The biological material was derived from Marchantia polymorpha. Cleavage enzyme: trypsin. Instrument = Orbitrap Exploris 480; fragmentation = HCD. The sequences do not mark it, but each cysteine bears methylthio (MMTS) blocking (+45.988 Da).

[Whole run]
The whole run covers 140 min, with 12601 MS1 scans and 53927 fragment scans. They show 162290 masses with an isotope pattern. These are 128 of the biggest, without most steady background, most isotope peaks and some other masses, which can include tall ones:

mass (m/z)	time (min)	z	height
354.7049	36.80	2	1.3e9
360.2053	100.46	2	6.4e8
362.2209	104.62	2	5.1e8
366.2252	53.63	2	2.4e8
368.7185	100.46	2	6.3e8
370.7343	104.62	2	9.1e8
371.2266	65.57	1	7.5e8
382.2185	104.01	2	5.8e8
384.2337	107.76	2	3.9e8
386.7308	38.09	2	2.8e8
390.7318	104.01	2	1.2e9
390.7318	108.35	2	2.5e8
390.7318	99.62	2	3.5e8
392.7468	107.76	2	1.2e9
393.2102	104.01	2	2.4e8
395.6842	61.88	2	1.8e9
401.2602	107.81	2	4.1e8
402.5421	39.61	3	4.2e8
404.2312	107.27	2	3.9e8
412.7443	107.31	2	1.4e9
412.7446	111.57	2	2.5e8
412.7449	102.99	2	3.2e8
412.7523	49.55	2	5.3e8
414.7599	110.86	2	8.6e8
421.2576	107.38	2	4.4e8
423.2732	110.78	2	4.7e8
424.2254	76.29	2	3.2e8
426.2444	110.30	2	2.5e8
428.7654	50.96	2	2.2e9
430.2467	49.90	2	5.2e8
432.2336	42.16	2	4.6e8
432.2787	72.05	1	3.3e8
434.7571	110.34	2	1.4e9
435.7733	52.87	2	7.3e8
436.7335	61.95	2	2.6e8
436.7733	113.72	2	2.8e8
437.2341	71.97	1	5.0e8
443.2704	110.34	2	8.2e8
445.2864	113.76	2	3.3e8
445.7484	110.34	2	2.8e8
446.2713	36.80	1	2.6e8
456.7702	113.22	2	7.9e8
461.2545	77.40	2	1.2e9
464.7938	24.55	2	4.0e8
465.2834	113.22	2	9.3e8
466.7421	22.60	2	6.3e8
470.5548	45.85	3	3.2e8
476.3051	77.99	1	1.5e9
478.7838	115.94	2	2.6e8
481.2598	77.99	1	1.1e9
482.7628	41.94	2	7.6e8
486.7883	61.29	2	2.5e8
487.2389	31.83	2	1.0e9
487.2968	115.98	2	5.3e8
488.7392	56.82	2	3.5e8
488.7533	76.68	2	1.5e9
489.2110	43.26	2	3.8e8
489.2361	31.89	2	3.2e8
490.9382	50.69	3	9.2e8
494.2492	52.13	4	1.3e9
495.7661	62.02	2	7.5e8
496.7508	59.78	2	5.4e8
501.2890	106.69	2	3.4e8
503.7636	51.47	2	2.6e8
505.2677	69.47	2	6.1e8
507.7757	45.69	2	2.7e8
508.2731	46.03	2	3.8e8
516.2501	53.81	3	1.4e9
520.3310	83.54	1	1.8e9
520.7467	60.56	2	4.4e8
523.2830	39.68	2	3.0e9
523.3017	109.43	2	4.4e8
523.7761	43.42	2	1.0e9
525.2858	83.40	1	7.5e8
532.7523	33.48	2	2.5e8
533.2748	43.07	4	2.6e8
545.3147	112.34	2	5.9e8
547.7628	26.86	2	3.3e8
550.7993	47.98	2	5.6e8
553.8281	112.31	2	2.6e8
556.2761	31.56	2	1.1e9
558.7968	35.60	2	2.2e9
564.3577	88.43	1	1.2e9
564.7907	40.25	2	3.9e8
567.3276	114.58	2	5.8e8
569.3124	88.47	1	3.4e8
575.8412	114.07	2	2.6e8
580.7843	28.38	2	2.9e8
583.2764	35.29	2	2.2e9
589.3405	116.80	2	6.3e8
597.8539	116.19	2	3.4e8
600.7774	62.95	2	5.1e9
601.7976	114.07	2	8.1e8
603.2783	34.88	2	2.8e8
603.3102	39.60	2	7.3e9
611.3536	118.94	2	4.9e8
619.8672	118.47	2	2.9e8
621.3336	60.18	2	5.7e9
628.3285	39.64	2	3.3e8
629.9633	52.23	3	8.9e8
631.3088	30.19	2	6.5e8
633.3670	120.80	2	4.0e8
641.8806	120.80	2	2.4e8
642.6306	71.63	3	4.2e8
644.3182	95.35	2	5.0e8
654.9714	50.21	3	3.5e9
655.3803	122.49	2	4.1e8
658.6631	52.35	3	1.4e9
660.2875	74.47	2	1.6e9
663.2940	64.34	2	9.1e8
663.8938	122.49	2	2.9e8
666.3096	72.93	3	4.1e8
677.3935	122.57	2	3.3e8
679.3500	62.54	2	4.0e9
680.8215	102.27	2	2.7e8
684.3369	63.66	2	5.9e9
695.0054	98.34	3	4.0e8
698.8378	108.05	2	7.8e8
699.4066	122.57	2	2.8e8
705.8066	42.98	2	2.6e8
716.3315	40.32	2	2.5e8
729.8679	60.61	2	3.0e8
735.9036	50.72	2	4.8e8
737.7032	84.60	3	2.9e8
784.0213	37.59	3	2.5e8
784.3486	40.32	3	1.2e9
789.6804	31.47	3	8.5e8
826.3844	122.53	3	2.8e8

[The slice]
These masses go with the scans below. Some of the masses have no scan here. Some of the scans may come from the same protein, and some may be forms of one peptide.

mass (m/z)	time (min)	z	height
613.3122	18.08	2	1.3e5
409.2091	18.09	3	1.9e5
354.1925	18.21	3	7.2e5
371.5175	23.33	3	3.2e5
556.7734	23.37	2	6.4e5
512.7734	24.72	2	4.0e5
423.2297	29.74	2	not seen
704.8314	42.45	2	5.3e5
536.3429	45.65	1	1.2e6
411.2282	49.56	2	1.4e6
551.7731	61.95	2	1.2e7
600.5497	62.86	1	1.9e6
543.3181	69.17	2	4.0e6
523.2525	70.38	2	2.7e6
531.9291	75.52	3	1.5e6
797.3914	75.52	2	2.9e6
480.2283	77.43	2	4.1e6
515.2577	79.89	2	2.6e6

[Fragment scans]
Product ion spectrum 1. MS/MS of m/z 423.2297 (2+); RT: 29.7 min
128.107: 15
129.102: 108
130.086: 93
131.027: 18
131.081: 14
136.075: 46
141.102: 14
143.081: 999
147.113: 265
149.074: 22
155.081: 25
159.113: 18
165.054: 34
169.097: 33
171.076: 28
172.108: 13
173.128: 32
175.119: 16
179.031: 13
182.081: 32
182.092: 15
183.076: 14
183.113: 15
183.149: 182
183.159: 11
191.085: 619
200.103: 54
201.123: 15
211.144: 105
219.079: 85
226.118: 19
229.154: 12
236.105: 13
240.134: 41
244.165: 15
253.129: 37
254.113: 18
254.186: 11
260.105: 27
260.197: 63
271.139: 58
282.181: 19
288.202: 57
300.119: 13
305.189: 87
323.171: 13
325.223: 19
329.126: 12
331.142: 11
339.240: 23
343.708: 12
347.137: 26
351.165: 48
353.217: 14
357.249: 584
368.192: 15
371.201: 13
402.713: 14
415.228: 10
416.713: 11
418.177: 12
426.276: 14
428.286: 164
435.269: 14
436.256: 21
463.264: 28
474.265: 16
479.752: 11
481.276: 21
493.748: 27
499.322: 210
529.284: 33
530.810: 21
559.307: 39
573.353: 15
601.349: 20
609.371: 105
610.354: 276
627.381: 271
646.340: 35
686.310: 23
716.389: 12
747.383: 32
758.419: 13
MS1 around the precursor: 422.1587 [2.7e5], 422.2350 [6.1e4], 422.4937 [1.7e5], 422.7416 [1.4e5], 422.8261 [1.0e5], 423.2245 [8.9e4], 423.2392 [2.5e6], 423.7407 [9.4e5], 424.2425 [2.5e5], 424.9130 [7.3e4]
Best candidate: SMQAAPIK (near certain, 99%)
Protein: RRM domain-containing protein (AXG93_412s1230, A0A176VMV3)
Fragment assignments: internal AA at 143.08, a2 at 191.09, y3 at 357.25, y6-17 at 610.35, y6 at 627.38, y1 at 147.11, y5 at 499.32, internal PI-28 at 183.15, y4 at 428.29, y1-18 at 129.10, internal PI at 211.14, y1-17 at 130.09, b2 at 219.08, y2 at 260.20, internal QAA at 271.14, internal QA at 200.10, internal AAP at 240.13, internal AP at 169.10, internal MQ at 260.11, b3 at 347.14, y3-18 at 339.24, internal API at 282.18, internal QAAP at 368.19, internal AAPI at 353.22, internal AP-28 at 141.10, y7-17(2+) at 371.20, internal QA-28 at 172.11, y7 at 758.42, b4 at 418.18, b3-18 at 329.13, internal MQA at 331.14

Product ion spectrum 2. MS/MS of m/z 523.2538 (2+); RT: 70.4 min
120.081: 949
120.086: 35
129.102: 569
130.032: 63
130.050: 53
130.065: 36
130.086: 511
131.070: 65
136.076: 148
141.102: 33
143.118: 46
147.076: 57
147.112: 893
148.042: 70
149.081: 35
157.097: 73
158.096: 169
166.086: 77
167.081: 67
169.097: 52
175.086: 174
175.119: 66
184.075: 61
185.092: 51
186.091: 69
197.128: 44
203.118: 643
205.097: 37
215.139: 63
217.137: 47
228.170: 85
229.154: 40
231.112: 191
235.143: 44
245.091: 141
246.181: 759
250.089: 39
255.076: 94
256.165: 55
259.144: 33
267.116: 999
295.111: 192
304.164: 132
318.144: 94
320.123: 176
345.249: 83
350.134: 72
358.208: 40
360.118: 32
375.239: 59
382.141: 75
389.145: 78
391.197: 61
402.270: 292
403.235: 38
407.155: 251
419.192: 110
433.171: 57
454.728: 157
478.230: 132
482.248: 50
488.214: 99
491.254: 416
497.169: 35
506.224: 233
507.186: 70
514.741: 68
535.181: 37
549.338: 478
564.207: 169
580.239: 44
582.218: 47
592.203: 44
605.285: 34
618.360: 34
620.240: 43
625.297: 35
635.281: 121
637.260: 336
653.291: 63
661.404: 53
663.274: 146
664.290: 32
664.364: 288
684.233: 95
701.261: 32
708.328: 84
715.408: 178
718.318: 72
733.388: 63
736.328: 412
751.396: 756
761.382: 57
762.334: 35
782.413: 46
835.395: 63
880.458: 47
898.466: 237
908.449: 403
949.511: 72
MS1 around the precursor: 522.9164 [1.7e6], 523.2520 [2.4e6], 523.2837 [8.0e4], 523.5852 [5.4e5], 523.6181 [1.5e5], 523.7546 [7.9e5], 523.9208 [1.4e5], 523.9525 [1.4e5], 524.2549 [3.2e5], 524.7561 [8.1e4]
Best candidate: M[Oxidation]FSDFGVVK (near certain, 99%)
Protein: RRM domain-containing protein (AXG93_412s1230, A0A176VMV3)
Fragment assignments: a2 at 267.12, Imm-F at 120.08, y1 at 147.11, y2 at 246.18, y7 at 751.40, y1-18 at 129.10, y1-17 at 130.09, y5 at 549.34, precursor-64(2+) at 491.25, b7-64 at 736.33, b6-64 at 637.26, y4 at 402.27, y6 at 664.36, internal SDFG at 407.16, y8 at 898.47, b2 at 295.11, b2-64 at 231.11, internal DFG at 320.12, internal FGV at 304.16, internal DFGV at 419.19, b3-64 at 318.14, y2-18 at 228.17, y3 at 345.25, b3 at 382.14, internal GV at 157.10, internal FSD at 350.13, precursor-17(2+) at 514.74, y7-18 at 733.39, b8-64 at 835.40, b4-64 at 433.17, internal GVV at 256.17, y8-18 at 880.46, b5-64 at 580.24, y2-17 at 229.15, internal FGVV at 403.24, internal FG at 205.10, b4 at 497.17, b6 at 701.26

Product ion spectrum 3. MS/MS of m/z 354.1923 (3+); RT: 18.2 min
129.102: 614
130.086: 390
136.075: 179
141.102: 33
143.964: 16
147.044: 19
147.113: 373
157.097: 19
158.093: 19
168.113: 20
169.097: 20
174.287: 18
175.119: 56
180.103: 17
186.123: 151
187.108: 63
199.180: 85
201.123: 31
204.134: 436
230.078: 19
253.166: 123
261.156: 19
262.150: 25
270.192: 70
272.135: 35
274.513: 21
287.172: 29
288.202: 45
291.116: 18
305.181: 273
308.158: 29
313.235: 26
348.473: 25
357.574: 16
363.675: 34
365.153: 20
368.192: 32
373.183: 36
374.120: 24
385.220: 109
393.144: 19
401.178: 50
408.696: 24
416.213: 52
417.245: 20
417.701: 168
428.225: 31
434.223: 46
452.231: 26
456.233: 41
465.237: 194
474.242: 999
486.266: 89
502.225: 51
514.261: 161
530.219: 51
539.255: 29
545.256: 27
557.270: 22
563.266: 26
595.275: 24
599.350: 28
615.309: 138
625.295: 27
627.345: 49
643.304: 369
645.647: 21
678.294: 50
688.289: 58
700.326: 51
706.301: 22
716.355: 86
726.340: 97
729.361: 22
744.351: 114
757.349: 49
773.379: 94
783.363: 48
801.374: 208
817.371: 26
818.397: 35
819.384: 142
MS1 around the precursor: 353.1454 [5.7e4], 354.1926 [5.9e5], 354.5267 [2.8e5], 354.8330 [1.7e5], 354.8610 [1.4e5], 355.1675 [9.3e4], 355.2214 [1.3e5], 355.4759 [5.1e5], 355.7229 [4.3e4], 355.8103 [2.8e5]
Best candidate: ILRDEETGK (near certain, 99%)
Protein: RRM domain-containing protein (AXG93_412s1230, A0A176VMV3)
Fragment assignments: y8(2+) at 474.24, y1-18 at 129.10, y2 at 204.13, y1-17 at 130.09, y1 at 147.11, y3 at 305.18, y8-18(2+) at 465.24, y7(2+) at 417.70, internal LRDE at 514.26, y2-18 at 186.12, internal LRD at 385.22, a2 at 199.18, internal LR at 270.19, y2-17 at 187.11, y4-18 at 416.21, internal RDEE at 530.22, internal RDE at 401.18, y6 at 678.29, b5 at 627.35, y4 at 434.22, internal RD at 272.14, y3-18 at 287.17, a5 at 599.35, y5-18 at 545.26, y7-17 at 817.37, y5 at 563.27, y7-18(2+) at 408.70, internal DEE at 374.12

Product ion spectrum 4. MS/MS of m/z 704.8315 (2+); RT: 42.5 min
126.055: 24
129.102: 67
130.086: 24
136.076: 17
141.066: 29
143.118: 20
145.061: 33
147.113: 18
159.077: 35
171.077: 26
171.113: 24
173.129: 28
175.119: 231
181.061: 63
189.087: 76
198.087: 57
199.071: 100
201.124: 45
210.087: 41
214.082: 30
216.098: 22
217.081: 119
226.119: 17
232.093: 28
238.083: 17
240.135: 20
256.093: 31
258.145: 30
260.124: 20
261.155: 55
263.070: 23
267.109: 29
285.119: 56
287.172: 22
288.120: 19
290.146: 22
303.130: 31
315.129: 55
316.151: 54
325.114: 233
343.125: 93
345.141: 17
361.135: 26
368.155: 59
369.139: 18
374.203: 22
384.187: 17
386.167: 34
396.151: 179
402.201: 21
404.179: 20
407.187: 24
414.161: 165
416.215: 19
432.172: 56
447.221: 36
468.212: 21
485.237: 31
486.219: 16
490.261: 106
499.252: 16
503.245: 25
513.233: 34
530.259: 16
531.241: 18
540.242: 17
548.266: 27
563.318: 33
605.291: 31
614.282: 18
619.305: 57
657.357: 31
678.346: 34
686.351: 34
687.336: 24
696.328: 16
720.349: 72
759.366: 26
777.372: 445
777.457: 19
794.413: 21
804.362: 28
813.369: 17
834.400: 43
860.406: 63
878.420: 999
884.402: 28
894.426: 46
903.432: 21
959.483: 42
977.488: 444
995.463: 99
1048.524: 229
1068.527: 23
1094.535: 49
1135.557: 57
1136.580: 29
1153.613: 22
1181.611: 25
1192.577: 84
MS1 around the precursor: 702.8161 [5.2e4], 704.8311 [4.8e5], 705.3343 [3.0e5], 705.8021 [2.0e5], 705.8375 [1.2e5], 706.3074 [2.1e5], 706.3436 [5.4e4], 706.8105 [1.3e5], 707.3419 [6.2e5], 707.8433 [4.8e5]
Best candidate: ESGSAVTGTESLDR (near certain, 99%)
Protein: Uncharacterized protein (AXG93_4170s1140, A0A176VMM4)
Fragment assignments: y8 at 878.42, y7 at 777.37, y9 at 977.49, y1 at 175.12, y10 at 1048.52, b5-18 at 414.16, b2 at 217.08, y4 at 490.26, b2-18 at 199.07, b4-18 at 343.13, y12 at 1192.58, a2 at 189.09, y6 at 720.35, y8-18 at 860.41, y5 at 619.31, y11 at 1135.56, internal GSA-18 at 198.09, b5 at 432.17, internal SLD at 316.15, internal VT at 201.12, y9-18 at 959.48, internal SA at 159.08, b6-18 at 513.23, internal SG at 145.06, internal SGSA at 303.13, b3-18 at 256.09, internal SGS-18 at 214.08, internal SAV at 258.15, internal SA-18 at 141.07, internal VT-28 at 173.13, internal SGS at 232.09, y7-18 at 759.37, b4 at 361.14, a6 at 503.25, internal AV at 171.11, internal GSA at 216.10, y2 at 290.15, internal SAV-18 at 240.14, a5 at 404.18, internal TGT at 260.12, internal AV-28 at 143.12, internal GTE at 288.12, b7-18 at 614.28, b6 at 531.24

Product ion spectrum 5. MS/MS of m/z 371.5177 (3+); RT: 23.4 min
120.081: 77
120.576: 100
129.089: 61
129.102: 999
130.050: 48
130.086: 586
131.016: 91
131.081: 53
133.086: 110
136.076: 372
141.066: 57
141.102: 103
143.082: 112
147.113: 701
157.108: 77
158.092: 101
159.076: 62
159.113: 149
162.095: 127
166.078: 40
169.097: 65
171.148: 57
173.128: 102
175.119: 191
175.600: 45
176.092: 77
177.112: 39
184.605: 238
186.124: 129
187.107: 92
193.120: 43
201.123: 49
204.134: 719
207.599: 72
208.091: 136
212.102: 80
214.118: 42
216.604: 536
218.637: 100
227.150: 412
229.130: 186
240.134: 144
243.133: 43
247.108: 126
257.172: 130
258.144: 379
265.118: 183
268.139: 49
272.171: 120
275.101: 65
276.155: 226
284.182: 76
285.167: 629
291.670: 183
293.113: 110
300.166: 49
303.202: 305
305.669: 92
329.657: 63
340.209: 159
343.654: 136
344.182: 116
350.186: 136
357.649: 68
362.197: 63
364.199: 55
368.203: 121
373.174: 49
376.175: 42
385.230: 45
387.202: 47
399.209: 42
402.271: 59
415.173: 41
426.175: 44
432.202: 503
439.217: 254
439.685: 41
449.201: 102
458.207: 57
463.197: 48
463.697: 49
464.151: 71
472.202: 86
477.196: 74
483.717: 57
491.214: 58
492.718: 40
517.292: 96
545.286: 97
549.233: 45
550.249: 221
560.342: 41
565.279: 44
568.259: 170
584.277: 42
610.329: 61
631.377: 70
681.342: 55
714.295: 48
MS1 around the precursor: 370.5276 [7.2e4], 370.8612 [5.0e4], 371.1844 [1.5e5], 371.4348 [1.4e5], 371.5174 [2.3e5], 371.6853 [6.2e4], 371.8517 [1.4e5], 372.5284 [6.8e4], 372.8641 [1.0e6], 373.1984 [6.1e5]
Best candidate: RQM[Oxidation]LEYEK (near certain, 99%)
Protein: RRM domain-containing protein (AXG93_412s1230, A0A176VMV3)
Fragment assignments: y1-18 at 129.10, y1 at 147.11, b2 at 285.17, y1-17 at 130.09, b3(2+) at 216.60, b3 at 432.20, y2-18 at 258.14, Imm-Y at 136.08, y3 at 439.22, y2 at 276.16, y4-18 at 550.25, y4 at 568.26, b3-17(2+) at 208.09, precursor-64(3+) at 350.19, a2 at 257.17, b3-64 at 368.20, b4 at 545.29, a4 at 517.29, b3-18(2+) at 207.60, b5-64 at 610.33, b7(2+) at 483.72, y5 at 681.34, b2-17 at 268.14, b3-17 at 415.17
Probably mixed in: M[Oxidation]SGGDHIHAGTVVGK [z=4] - y2 at 204.13, y3 at 303.20, y4 at 402.27, y6 at 560.34, y7 at 631.38

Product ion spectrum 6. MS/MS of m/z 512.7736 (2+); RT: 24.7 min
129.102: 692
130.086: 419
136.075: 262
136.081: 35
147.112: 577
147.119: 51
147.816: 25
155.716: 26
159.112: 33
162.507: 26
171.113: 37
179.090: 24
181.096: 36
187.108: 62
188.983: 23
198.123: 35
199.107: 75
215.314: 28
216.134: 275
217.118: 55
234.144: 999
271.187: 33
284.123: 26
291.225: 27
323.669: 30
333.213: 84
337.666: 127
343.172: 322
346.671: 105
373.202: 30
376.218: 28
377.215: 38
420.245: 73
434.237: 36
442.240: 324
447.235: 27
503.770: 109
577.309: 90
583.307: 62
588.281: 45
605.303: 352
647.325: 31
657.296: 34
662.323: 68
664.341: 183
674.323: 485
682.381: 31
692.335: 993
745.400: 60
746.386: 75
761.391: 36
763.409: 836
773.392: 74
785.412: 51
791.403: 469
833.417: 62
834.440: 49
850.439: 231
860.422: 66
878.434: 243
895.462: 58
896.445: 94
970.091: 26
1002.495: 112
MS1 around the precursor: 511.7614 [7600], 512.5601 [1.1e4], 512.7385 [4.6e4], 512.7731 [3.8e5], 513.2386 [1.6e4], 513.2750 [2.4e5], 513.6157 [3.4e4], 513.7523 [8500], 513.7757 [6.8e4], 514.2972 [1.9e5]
Best candidate: RADVYSVSK (near certain, 99%)
Protein: Phospholipid/glycerol acyltransferase domain-containing protein (AXG93_891s1060, A0A176VK66)
Fragment assignments: y2 at 234.14, b6 at 692.34, a7 at 763.41, y1-18 at 129.10, y1 at 147.11, b6-18 at 674.32, b7 at 791.40, y1-17 at 130.09, b5 at 605.30, b4 at 442.24, b3 at 343.17, y2-18 at 216.13, Imm-Y at 136.08, b8 at 878.43, a8 at 850.44, a6 at 664.34, b6-18(2+) at 337.67, precursor-18(2+) at 503.77, b6(2+) at 346.67, a5 at 577.31, y3 at 333.21, b7-18 at 773.39, y4 at 420.25, b8-18 at 860.42, y5 at 583.31, internal SV at 187.11, y2-17 at 217.12, b5-17 at 588.28, internal SV-28 at 159.11, y6 at 682.38

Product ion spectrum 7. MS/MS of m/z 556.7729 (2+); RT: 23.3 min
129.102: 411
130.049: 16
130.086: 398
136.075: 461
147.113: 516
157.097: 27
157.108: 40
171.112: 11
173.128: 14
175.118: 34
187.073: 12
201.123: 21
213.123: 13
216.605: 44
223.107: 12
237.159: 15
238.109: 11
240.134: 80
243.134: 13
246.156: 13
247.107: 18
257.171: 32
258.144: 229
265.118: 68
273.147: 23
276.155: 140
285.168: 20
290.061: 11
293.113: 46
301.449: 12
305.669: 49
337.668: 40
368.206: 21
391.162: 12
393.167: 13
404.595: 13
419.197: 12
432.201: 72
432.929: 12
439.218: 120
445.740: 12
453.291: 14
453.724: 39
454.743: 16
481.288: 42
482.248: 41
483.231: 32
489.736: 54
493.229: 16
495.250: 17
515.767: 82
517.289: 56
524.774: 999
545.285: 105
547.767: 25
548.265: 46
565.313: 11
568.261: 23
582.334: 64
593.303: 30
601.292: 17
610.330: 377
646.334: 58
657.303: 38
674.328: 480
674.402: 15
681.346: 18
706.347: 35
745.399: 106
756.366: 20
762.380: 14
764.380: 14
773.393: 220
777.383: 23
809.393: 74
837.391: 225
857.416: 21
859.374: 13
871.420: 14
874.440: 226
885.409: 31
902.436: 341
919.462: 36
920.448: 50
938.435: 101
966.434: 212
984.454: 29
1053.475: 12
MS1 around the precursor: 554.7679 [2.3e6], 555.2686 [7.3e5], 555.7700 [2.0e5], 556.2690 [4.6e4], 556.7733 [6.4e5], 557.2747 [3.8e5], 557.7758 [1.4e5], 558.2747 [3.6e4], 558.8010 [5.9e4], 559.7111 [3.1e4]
Same neutral mass as scan 5, in a different charge state and at about the same time. Shared peaks include scan 5's b2, b3, b4, y1, y2, y3, y4 and y5.
Best candidate: RQM[Oxidation]LEYEK (near certain, 99%)
Protein: RRM domain-containing protein (AXG93_412s1230, A0A176VMV3)
Fragment assignments: precursor-64(2+) at 524.77, y1 at 147.11, b5 at 674.33, Imm-Y at 136.08, y1-18 at 129.10, y1-17 at 130.09, b5-64 at 610.33, b7-64 at 902.44, y2-18 at 258.14, b6 at 837.39, b6-64 at 773.39, b7 at 966.43, y2 at 276.16, y3 at 439.22, b4 at 545.29, y7-18 at 938.44, a6 at 809.39, b3 at 432.20, internal EY-28 at 265.12, a5 at 646.33, a4 at 517.29, internal EY at 293.11, precursor-17(2+) at 548.27, b4-64 at 481.29, b5(2+) at 337.67, b5-17 at 657.30, a2 at 257.17, precursor-18(2+) at 547.77, b4(2+) at 273.15, y4 at 568.26, b3-64 at 368.21, b2 at 285.17, y5 at 681.35, y6-64 at 764.38, internal LE at 243.13, b6(2+) at 419.20

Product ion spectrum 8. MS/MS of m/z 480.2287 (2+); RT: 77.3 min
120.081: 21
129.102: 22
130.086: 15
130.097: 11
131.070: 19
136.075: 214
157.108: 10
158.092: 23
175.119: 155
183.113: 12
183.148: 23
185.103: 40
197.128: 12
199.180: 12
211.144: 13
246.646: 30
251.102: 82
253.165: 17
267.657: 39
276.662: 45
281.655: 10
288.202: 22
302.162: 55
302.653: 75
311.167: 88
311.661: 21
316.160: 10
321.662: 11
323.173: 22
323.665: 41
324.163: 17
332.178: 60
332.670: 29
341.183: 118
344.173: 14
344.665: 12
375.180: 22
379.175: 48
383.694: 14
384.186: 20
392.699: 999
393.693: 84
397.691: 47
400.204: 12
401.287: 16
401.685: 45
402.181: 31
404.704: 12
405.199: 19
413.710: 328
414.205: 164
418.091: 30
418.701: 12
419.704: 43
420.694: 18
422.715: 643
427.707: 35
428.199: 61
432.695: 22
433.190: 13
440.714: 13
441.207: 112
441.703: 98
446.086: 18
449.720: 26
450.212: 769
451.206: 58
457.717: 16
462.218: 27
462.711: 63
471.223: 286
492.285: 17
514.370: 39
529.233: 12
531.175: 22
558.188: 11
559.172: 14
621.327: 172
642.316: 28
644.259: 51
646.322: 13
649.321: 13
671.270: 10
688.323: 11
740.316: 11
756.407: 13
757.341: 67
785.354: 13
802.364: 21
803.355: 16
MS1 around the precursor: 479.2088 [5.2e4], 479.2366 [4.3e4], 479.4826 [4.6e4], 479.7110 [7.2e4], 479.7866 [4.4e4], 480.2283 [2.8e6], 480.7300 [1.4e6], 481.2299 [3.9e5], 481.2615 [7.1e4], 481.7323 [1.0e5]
Best candidate: none found

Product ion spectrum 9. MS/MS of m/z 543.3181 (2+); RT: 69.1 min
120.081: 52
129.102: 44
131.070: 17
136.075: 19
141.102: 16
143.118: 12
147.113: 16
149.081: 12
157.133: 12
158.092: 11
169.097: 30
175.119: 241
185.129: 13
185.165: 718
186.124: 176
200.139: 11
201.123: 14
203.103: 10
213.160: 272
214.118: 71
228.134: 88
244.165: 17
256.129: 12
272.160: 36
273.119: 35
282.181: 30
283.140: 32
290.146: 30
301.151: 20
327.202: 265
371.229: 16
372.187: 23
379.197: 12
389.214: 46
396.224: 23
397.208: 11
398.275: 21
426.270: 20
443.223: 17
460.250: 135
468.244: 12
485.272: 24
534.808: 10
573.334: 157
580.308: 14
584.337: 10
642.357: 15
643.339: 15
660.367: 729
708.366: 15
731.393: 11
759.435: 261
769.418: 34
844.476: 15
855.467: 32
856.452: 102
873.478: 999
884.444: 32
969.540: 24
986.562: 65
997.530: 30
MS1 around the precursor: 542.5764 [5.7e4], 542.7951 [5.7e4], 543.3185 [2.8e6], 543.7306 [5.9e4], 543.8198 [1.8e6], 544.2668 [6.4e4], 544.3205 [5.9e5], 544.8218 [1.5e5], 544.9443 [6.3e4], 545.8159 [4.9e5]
Best candidate: VINVSLAVDR (near certain, 99%)
Protein: RRM domain-containing protein (AXG93_412s1230, A0A176VMV3)
Fragment assignments: y8 at 873.48, y6 at 660.37, a2 at 185.17, b2 at 213.16, b3 at 327.20, y7 at 759.44, y1 at 175.12, internal NV-28 at 186.12, y5 at 573.33, y4 at 460.25, y8-17 at 856.45, internal IN at 228.13, internal NV at 214.12, y9 at 986.56, y3 at 389.21, internal SLA at 272.16, y2-17 at 273.12, y8-18 at 855.47, internal NVS-18 at 283.14, y2 at 290.15, y9-17 at 969.54, y9-17(2+) at 485.27, y3-17 at 372.19, a4 at 398.28, internal NVS at 301.15, b4 at 426.27, y4-17 at 443.22, internal VSLA at 371.23, y6-18 at 642.36, y6-17 at 643.34, internal SL at 201.12, internal LA at 185.13, internal LA-28 at 157.13, y1-17 at 158.09, internal IN-28 at 200.14, precursor-17(2+) at 534.81

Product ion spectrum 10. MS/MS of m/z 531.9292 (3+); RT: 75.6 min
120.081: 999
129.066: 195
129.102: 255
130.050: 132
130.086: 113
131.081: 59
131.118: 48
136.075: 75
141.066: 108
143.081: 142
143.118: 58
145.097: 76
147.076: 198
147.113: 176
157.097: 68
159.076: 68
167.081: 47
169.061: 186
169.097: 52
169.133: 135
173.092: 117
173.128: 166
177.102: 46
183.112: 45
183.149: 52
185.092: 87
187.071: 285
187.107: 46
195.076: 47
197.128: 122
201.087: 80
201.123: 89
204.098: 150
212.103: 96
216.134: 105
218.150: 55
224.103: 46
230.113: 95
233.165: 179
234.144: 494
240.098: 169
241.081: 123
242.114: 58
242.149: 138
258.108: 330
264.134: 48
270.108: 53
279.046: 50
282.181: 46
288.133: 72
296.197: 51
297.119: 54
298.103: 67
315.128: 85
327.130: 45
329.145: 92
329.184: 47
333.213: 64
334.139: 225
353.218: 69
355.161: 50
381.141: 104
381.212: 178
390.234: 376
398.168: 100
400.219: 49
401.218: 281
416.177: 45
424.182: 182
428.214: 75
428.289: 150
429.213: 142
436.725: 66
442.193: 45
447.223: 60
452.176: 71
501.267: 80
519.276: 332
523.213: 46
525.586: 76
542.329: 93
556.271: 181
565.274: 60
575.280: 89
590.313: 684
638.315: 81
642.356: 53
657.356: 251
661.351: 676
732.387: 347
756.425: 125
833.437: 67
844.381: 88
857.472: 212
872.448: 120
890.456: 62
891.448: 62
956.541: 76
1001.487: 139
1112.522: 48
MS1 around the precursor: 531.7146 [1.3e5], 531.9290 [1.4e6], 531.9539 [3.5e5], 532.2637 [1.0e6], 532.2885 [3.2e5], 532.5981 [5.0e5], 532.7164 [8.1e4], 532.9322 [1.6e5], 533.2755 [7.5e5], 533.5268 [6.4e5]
Best candidate: EGFIQEGTAAAEGVSK (near certain, 99%)
Protein: RRM domain-containing protein (AXG93_412s1230, A0A176VMV3)
Fragment assignments: Imm-F at 120.08, y6 at 590.31, y7 at 661.35, y2 at 234.14, y4 at 390.23, y8 at 732.39, y5 at 519.28, internal QE at 258.11, b2 at 187.07, y1-18 at 129.10, b3 at 334.14, b2-18 at 169.06, y1 at 147.11, internal QE-18 at 240.10, internal AA at 143.08, b4-18 at 429.21, y11-18 at 1001.49, internal IQ at 242.15, y10-18 at 872.45, internal TA at 173.09, y1-17 at 130.09, y2-18 at 216.13, internal GTA-18 at 212.10, internal GTA at 230.11, internal AAEG at 329.15, b5 at 575.28, b8-18 at 844.38, internal QEG at 315.13, internal AE at 201.09, y5-18 at 501.27, internal TA-28 at 145.10, internal IQEG at 428.21, a2 at 159.08, internal GV at 157.10, y9 at 833.44, y10-18(2+) at 436.73, y3 at 333.21, y10 at 890.46, b4 at 447.22, y12-18(2+) at 565.27, internal QEG-18 at 297.12, y4-17(2+) at 187.11, internal QEGT at 416.18

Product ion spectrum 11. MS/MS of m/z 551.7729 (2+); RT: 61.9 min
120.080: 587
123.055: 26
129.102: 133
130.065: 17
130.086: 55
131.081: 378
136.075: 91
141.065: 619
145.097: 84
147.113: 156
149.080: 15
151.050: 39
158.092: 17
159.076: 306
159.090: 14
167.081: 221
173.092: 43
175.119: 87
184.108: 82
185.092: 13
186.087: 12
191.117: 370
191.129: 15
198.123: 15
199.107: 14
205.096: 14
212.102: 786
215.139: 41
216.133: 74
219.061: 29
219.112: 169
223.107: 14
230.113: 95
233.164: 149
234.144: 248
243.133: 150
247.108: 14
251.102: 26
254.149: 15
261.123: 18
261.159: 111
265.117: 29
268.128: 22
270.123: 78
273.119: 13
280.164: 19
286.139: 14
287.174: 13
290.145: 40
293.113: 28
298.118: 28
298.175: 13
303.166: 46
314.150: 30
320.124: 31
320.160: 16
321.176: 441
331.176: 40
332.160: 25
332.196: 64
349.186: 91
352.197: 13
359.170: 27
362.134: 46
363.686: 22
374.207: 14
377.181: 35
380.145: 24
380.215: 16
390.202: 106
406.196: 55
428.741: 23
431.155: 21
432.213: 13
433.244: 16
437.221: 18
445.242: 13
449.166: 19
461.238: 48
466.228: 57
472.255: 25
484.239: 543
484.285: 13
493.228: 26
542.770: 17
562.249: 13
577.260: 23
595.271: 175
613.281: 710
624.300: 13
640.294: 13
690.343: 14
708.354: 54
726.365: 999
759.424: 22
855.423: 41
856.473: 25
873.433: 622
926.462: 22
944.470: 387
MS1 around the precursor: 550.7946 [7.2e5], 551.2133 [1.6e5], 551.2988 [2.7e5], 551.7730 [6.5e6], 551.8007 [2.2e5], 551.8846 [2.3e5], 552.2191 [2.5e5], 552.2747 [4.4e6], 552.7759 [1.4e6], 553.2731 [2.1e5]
Best candidate: GTAFLEYSSK (near certain, 99%)
Protein: RRM domain-containing protein (AXG93_412s1230, A0A176VMV3)
Fragment assignments: y6 at 726.37, b3-18 at 212.10, y5 at 613.28, y7 at 873.43, b2-18 at 141.07, Imm-F at 120.08, y4 at 484.24, y3 at 321.18, y8 at 944.47, a2 at 131.08, internal AF-28 at 191.12, b2 at 159.08, y2 at 234.14, y5-18 at 595.27, internal AF at 219.11, y1 at 147.11, internal LE at 243.13, internal FL-28 at 233.16, y1-18 at 129.10, internal FL at 261.16, internal FLE at 390.20, b3 at 230.11, Imm-Y at 136.08, a4 at 349.19, internal TA-28 at 145.10, y2-18 at 216.13, internal AFL at 332.20, y4-18 at 466.23, internal LEY at 406.20, y1-17 at 130.09, y6-18 at 708.35, internal AFLE at 461.24, internal EYS-18 at 362.13, y3-18 at 303.17, internal TA at 173.09, internal LE-28 at 215.14, y7-18 at 855.42, b4 at 377.18, internal EY-28 at 265.12, internal EY at 293.11, b4-18 at 359.17, internal LEYS at 493.23, internal YS at 251.10, b5-18 at 472.26, internal EYS at 380.15, y6(2+) at 363.69, y8-18 at 926.46, y7(2+) at 437.22, precursor-18(2+) at 542.77, internal TAFL at 433.24, internal TAF at 320.16, internal YS-28 at 223.11

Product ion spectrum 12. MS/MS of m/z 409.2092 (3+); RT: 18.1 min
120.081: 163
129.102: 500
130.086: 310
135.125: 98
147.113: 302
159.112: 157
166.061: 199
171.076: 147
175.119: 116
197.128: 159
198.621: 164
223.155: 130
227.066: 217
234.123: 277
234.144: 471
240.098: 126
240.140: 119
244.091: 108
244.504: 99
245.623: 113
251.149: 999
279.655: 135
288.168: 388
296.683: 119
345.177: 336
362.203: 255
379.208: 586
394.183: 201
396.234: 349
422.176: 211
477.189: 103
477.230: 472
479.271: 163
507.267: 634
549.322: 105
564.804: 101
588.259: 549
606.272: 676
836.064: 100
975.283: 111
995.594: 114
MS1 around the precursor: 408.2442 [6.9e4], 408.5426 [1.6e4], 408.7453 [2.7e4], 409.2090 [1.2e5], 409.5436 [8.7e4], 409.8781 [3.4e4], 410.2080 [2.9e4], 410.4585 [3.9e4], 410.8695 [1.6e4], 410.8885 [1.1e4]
Best candidate: LHQQLEDQSK (near certain, 99%)
Protein: Uncharacterized protein (AXG93_4170s1140, A0A176VMM4)
Fragment assignments: b2 at 251.15, y5 at 606.27, b4 at 507.27, b3 at 379.21, y5-18 at 588.26, y1-18 at 129.10, y4 at 477.23, y2 at 234.14, y3-17 at 345.18, y1-17 at 130.09, y1 at 147.11, y3 at 362.20, internal HQQ at 394.18, a4 at 479.27, a2 at 223.16, b4-17(2+) at 245.62, internal DQ at 244.09

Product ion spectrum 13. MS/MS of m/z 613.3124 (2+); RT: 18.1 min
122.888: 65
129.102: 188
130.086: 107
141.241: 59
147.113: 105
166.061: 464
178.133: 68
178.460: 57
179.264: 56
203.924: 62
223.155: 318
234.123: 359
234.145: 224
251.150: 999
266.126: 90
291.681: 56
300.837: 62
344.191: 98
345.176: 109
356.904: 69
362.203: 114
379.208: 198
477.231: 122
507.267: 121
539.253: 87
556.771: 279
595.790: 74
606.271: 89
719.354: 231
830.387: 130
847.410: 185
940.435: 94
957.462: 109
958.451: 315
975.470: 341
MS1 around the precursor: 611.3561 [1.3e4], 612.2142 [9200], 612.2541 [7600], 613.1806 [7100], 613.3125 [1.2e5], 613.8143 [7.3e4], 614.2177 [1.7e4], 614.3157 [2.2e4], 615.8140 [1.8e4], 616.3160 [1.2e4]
Same neutral mass as scan 12, in a different charge state and at about the same time. Shared peaks include that scan's b2, b3, b4, y1, y2, y3, y4 and y5.
Best candidate: LHQQLEDQSK (near certain, 99%)
Protein: Uncharacterized protein (AXG93_4170s1140, A0A176VMM4)
Fragment assignments: b2 at 251.15, y8 at 975.47, a2 at 223.16, y8-17 at 958.45, y9(2+) at 556.77, y6 at 719.35, y2 at 234.15, b3 at 379.21, y1-18 at 129.10, y7 at 847.41, y7-17 at 830.39, y4 at 477.23, b4 at 507.27, y3 at 362.20, y3-17 at 345.18, y8-18 at 957.46, y1-17 at 130.09, y1 at 147.11, y3-18 at 344.19, internal HQ at 266.13, y5 at 606.27

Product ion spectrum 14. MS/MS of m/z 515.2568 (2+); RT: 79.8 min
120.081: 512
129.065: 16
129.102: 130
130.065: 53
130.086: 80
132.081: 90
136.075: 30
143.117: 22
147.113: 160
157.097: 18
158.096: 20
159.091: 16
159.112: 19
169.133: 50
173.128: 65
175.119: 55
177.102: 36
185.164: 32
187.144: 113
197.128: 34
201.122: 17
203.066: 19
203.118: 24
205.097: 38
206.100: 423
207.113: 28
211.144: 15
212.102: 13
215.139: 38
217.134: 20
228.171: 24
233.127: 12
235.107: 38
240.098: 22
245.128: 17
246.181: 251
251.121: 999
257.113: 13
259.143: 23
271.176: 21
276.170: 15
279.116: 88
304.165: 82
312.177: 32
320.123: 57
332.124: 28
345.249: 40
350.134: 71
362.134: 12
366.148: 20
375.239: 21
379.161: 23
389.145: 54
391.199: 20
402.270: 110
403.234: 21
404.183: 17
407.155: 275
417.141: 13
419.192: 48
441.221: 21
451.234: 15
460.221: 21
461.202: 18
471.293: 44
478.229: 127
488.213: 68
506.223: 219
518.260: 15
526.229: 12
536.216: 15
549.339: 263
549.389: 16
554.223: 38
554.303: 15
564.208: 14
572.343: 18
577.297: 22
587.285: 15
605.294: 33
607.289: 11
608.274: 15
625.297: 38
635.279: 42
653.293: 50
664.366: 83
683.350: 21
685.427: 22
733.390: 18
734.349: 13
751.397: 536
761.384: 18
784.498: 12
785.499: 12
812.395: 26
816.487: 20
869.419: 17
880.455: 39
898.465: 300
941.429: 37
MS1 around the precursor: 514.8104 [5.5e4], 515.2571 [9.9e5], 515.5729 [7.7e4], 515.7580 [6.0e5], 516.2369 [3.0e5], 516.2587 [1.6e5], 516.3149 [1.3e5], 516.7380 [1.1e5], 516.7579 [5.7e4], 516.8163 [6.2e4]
Against scan 2, this peptide measures about 15.99 Da lighter. Recurring here: scan 2's y1, y2, y3, y4, y5, y6, y7 and y8. Moved by the same mass: that scan's b2 to 279.12, b3 to 366.15.
Best candidate: MFSDFGVVK (near certain, 99%)
Protein: RRM domain-containing protein (AXG93_412s1230, A0A176VMV3)
Fragment assignments: a2 at 251.12, y7 at 751.40, Imm-F at 120.08, y8 at 898.47, internal SDFG at 407.16, y5 at 549.34, y2 at 246.18, y1 at 147.11, y1-18 at 129.10, y4 at 402.27, b2 at 279.12, y6 at 664.37, internal FGV at 304.17, y1-17 at 130.09, internal FSD at 350.13, internal DFG at 320.12, internal DFGV at 419.19, y3 at 345.25, y8-18 at 880.46, internal FG at 205.10, internal FS at 235.11, internal FG-28 at 177.10, internal FSD-18 at 332.12, internal FS-28 at 207.11, y2-18 at 228.17, internal FGVV at 403.23, y8-17(2+) at 441.22, b3 at 366.15, internal SD at 203.07, y7-18 at 733.39, internal GV at 157.10

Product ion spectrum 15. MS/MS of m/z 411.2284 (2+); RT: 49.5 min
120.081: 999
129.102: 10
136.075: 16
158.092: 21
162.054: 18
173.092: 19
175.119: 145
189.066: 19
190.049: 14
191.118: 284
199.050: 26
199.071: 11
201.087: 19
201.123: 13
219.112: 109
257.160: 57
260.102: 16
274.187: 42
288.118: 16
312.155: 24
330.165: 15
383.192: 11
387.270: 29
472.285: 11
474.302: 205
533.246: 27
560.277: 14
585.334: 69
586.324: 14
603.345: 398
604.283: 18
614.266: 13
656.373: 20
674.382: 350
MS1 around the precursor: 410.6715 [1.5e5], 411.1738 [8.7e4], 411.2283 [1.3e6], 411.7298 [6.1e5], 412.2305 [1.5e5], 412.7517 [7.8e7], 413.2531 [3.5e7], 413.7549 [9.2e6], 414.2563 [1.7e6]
Best candidate: FAESIVR (near certain, 99%)
Protein: Phospholipid/glycerol acyltransferase domain-containing protein (AXG93_891s1060, A0A176VK66)
Fragment assignments: Imm-F at 120.08, y5 at 603.35, y6 at 674.38, a2 at 191.12, y4 at 474.30, y1 at 175.12, b2 at 219.11, y5-18 at 585.33, y2-17 at 257.16, y2 at 274.19, y3 at 387.27, internal ESI-18 at 312.16, y1-17 at 158.09, y6-18 at 656.37, internal AE-28 at 173.09, internal AE at 201.09, internal AES at 288.12, internal ESI at 330.17, y5-17 at 586.32, internal SI at 201.12

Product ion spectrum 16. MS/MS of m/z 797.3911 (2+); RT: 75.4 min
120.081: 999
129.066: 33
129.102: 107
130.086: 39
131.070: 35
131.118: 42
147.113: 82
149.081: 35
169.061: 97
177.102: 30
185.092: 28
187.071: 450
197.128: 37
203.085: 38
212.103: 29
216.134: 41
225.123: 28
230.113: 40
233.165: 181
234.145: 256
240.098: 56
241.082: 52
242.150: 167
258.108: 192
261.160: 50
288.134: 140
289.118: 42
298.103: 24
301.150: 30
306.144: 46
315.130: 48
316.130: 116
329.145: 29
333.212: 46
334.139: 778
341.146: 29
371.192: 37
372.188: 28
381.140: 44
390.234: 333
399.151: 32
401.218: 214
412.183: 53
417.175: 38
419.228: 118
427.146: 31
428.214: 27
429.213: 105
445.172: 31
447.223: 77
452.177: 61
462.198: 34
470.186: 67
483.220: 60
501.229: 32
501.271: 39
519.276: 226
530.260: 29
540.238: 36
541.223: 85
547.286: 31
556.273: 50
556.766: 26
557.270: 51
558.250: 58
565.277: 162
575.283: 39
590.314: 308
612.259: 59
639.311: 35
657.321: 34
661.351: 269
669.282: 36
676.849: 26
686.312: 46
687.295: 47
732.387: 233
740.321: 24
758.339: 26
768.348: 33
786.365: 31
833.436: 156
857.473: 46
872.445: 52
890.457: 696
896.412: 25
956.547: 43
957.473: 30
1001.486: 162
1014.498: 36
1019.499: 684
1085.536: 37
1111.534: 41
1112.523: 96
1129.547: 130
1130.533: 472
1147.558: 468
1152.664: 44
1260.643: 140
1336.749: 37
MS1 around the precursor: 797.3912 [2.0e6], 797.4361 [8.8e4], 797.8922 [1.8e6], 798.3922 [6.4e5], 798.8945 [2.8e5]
Same neutral mass as scan 10, at another charge and at about the same time. Recurring here: that scan's y3, y4, y5, y6, y7, y8, y9 and y10.
Best candidate: EGFIQEGTAAAEGVSK (near certain, 99%)
Protein: RRM domain-containing protein (AXG93_412s1230, A0A176VMV3)
Fragment assignments: Imm-F at 120.08, b3 at 334.14, y10 at 890.46, y11 at 1019.50, y12-17 at 1130.53, y12 at 1147.56, b2 at 187.07, y4 at 390.23, y6 at 590.31, y7 at 661.35, y2 at 234.15, y8 at 732.39, y5 at 519.28, internal QE at 258.11, internal FI-28 at 233.17, internal IQ at 242.15, y12-18(2+) at 565.28, y11-18 at 1001.49, y9 at 833.44, y13 at 1260.64, y12-18 at 1129.55, a4 at 419.23, b3-18 at 316.13, y1-18 at 129.10, b4-18 at 429.21, b2-18 at 169.06, y1 at 147.11, b4 at 447.22, b5-17 at 558.25, internal QE-18 at 240.10, y10-18 at 872.45, b5-18 at 557.27, internal FI at 261.16, internal QEG at 315.13, b6-17 at 687.30, y3 at 333.21, a3 at 306.14, b6-18 at 686.31, y2-18 at 216.13, internal GTA at 230.11, b5 at 575.28, y1-17 at 130.09, y5-18 at 501.27, internal IQE at 371.19, a5 at 547.29, internal GTAA at 301.15, internal GTA-18 at 212.10, internal AAEG at 329.15, internal IQEG at 428.21

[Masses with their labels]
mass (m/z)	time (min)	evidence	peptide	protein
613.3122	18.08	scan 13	LHQQLEDQSK	Uncharacterized protein (A0A176VMM4)
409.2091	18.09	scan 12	LHQQLEDQSK	Uncharacterized protein (A0A176VMM4)
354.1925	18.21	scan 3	ILRDEETGK	RRM domain-containing protein (A0A176VMV3)
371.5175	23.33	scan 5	RQM[Oxidation]LEYEK	RRM domain-containing protein (A0A176VMV3)
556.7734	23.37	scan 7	RQM[Oxidation]LEYEK	RRM domain-containing protein (A0A176VMV3)
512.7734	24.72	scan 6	RADVYSVSK	Phospholipid/glycerol acyltransferase domain-containing protein (A0A176VK66)
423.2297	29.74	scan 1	SMQAAPIK	RRM domain-containing protein (A0A176VMV3)
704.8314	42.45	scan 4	ESGSAVTGTESLDR	Uncharacterized protein (A0A176VMM4)
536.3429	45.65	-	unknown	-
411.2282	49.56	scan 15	FAESIVR	Phospholipid/glycerol acyltransferase domain-containing protein (A0A176VK66)
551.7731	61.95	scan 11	GTAFLEYSSK	RRM domain-containing protein (A0A176VMV3)
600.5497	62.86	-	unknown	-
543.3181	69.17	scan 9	VINVSLAVDR	RRM domain-containing protein (A0A176VMV3)
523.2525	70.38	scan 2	M[Oxidation]FSDFGVVK	RRM domain-containing protein (A0A176VMV3)
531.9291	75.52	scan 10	EGFIQEGTAAAEGVSK	RRM domain-containing protein (A0A176VMV3)
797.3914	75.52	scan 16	EGFIQEGTAAAEGVSK	RRM domain-containing protein (A0A176VMV3)
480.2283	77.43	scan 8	unknown	-
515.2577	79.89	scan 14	MFSDFGVVK	RRM domain-containing protein (A0A176VMV3)

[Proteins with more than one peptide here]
- Scans 1, 2, 3, 5, 7, 9, 10, 11, 14 and 16: 7 peptides of RRM domain-containing protein (AXG93_412s1230, A0A176VMV3). These scans cover residues 748-756, 771-780, 806-815, 842-857, 863-870, 924-932 and 991-998 of its 1242 residues.
- Scans 4, 12 and 13: 2 peptides of Uncharacterized protein (AXG93_4170s1140, A0A176VMM4). These scans cover residues 471-494 of its 1257 residues.
- Scans 6 and 15: 2 peptides of Phospholipid/glycerol acyltransferase domain-containing protein (AXG93_891s1060, A0A176VK66). These scans cover residues 131-139 and 522-528 of its 549 residues.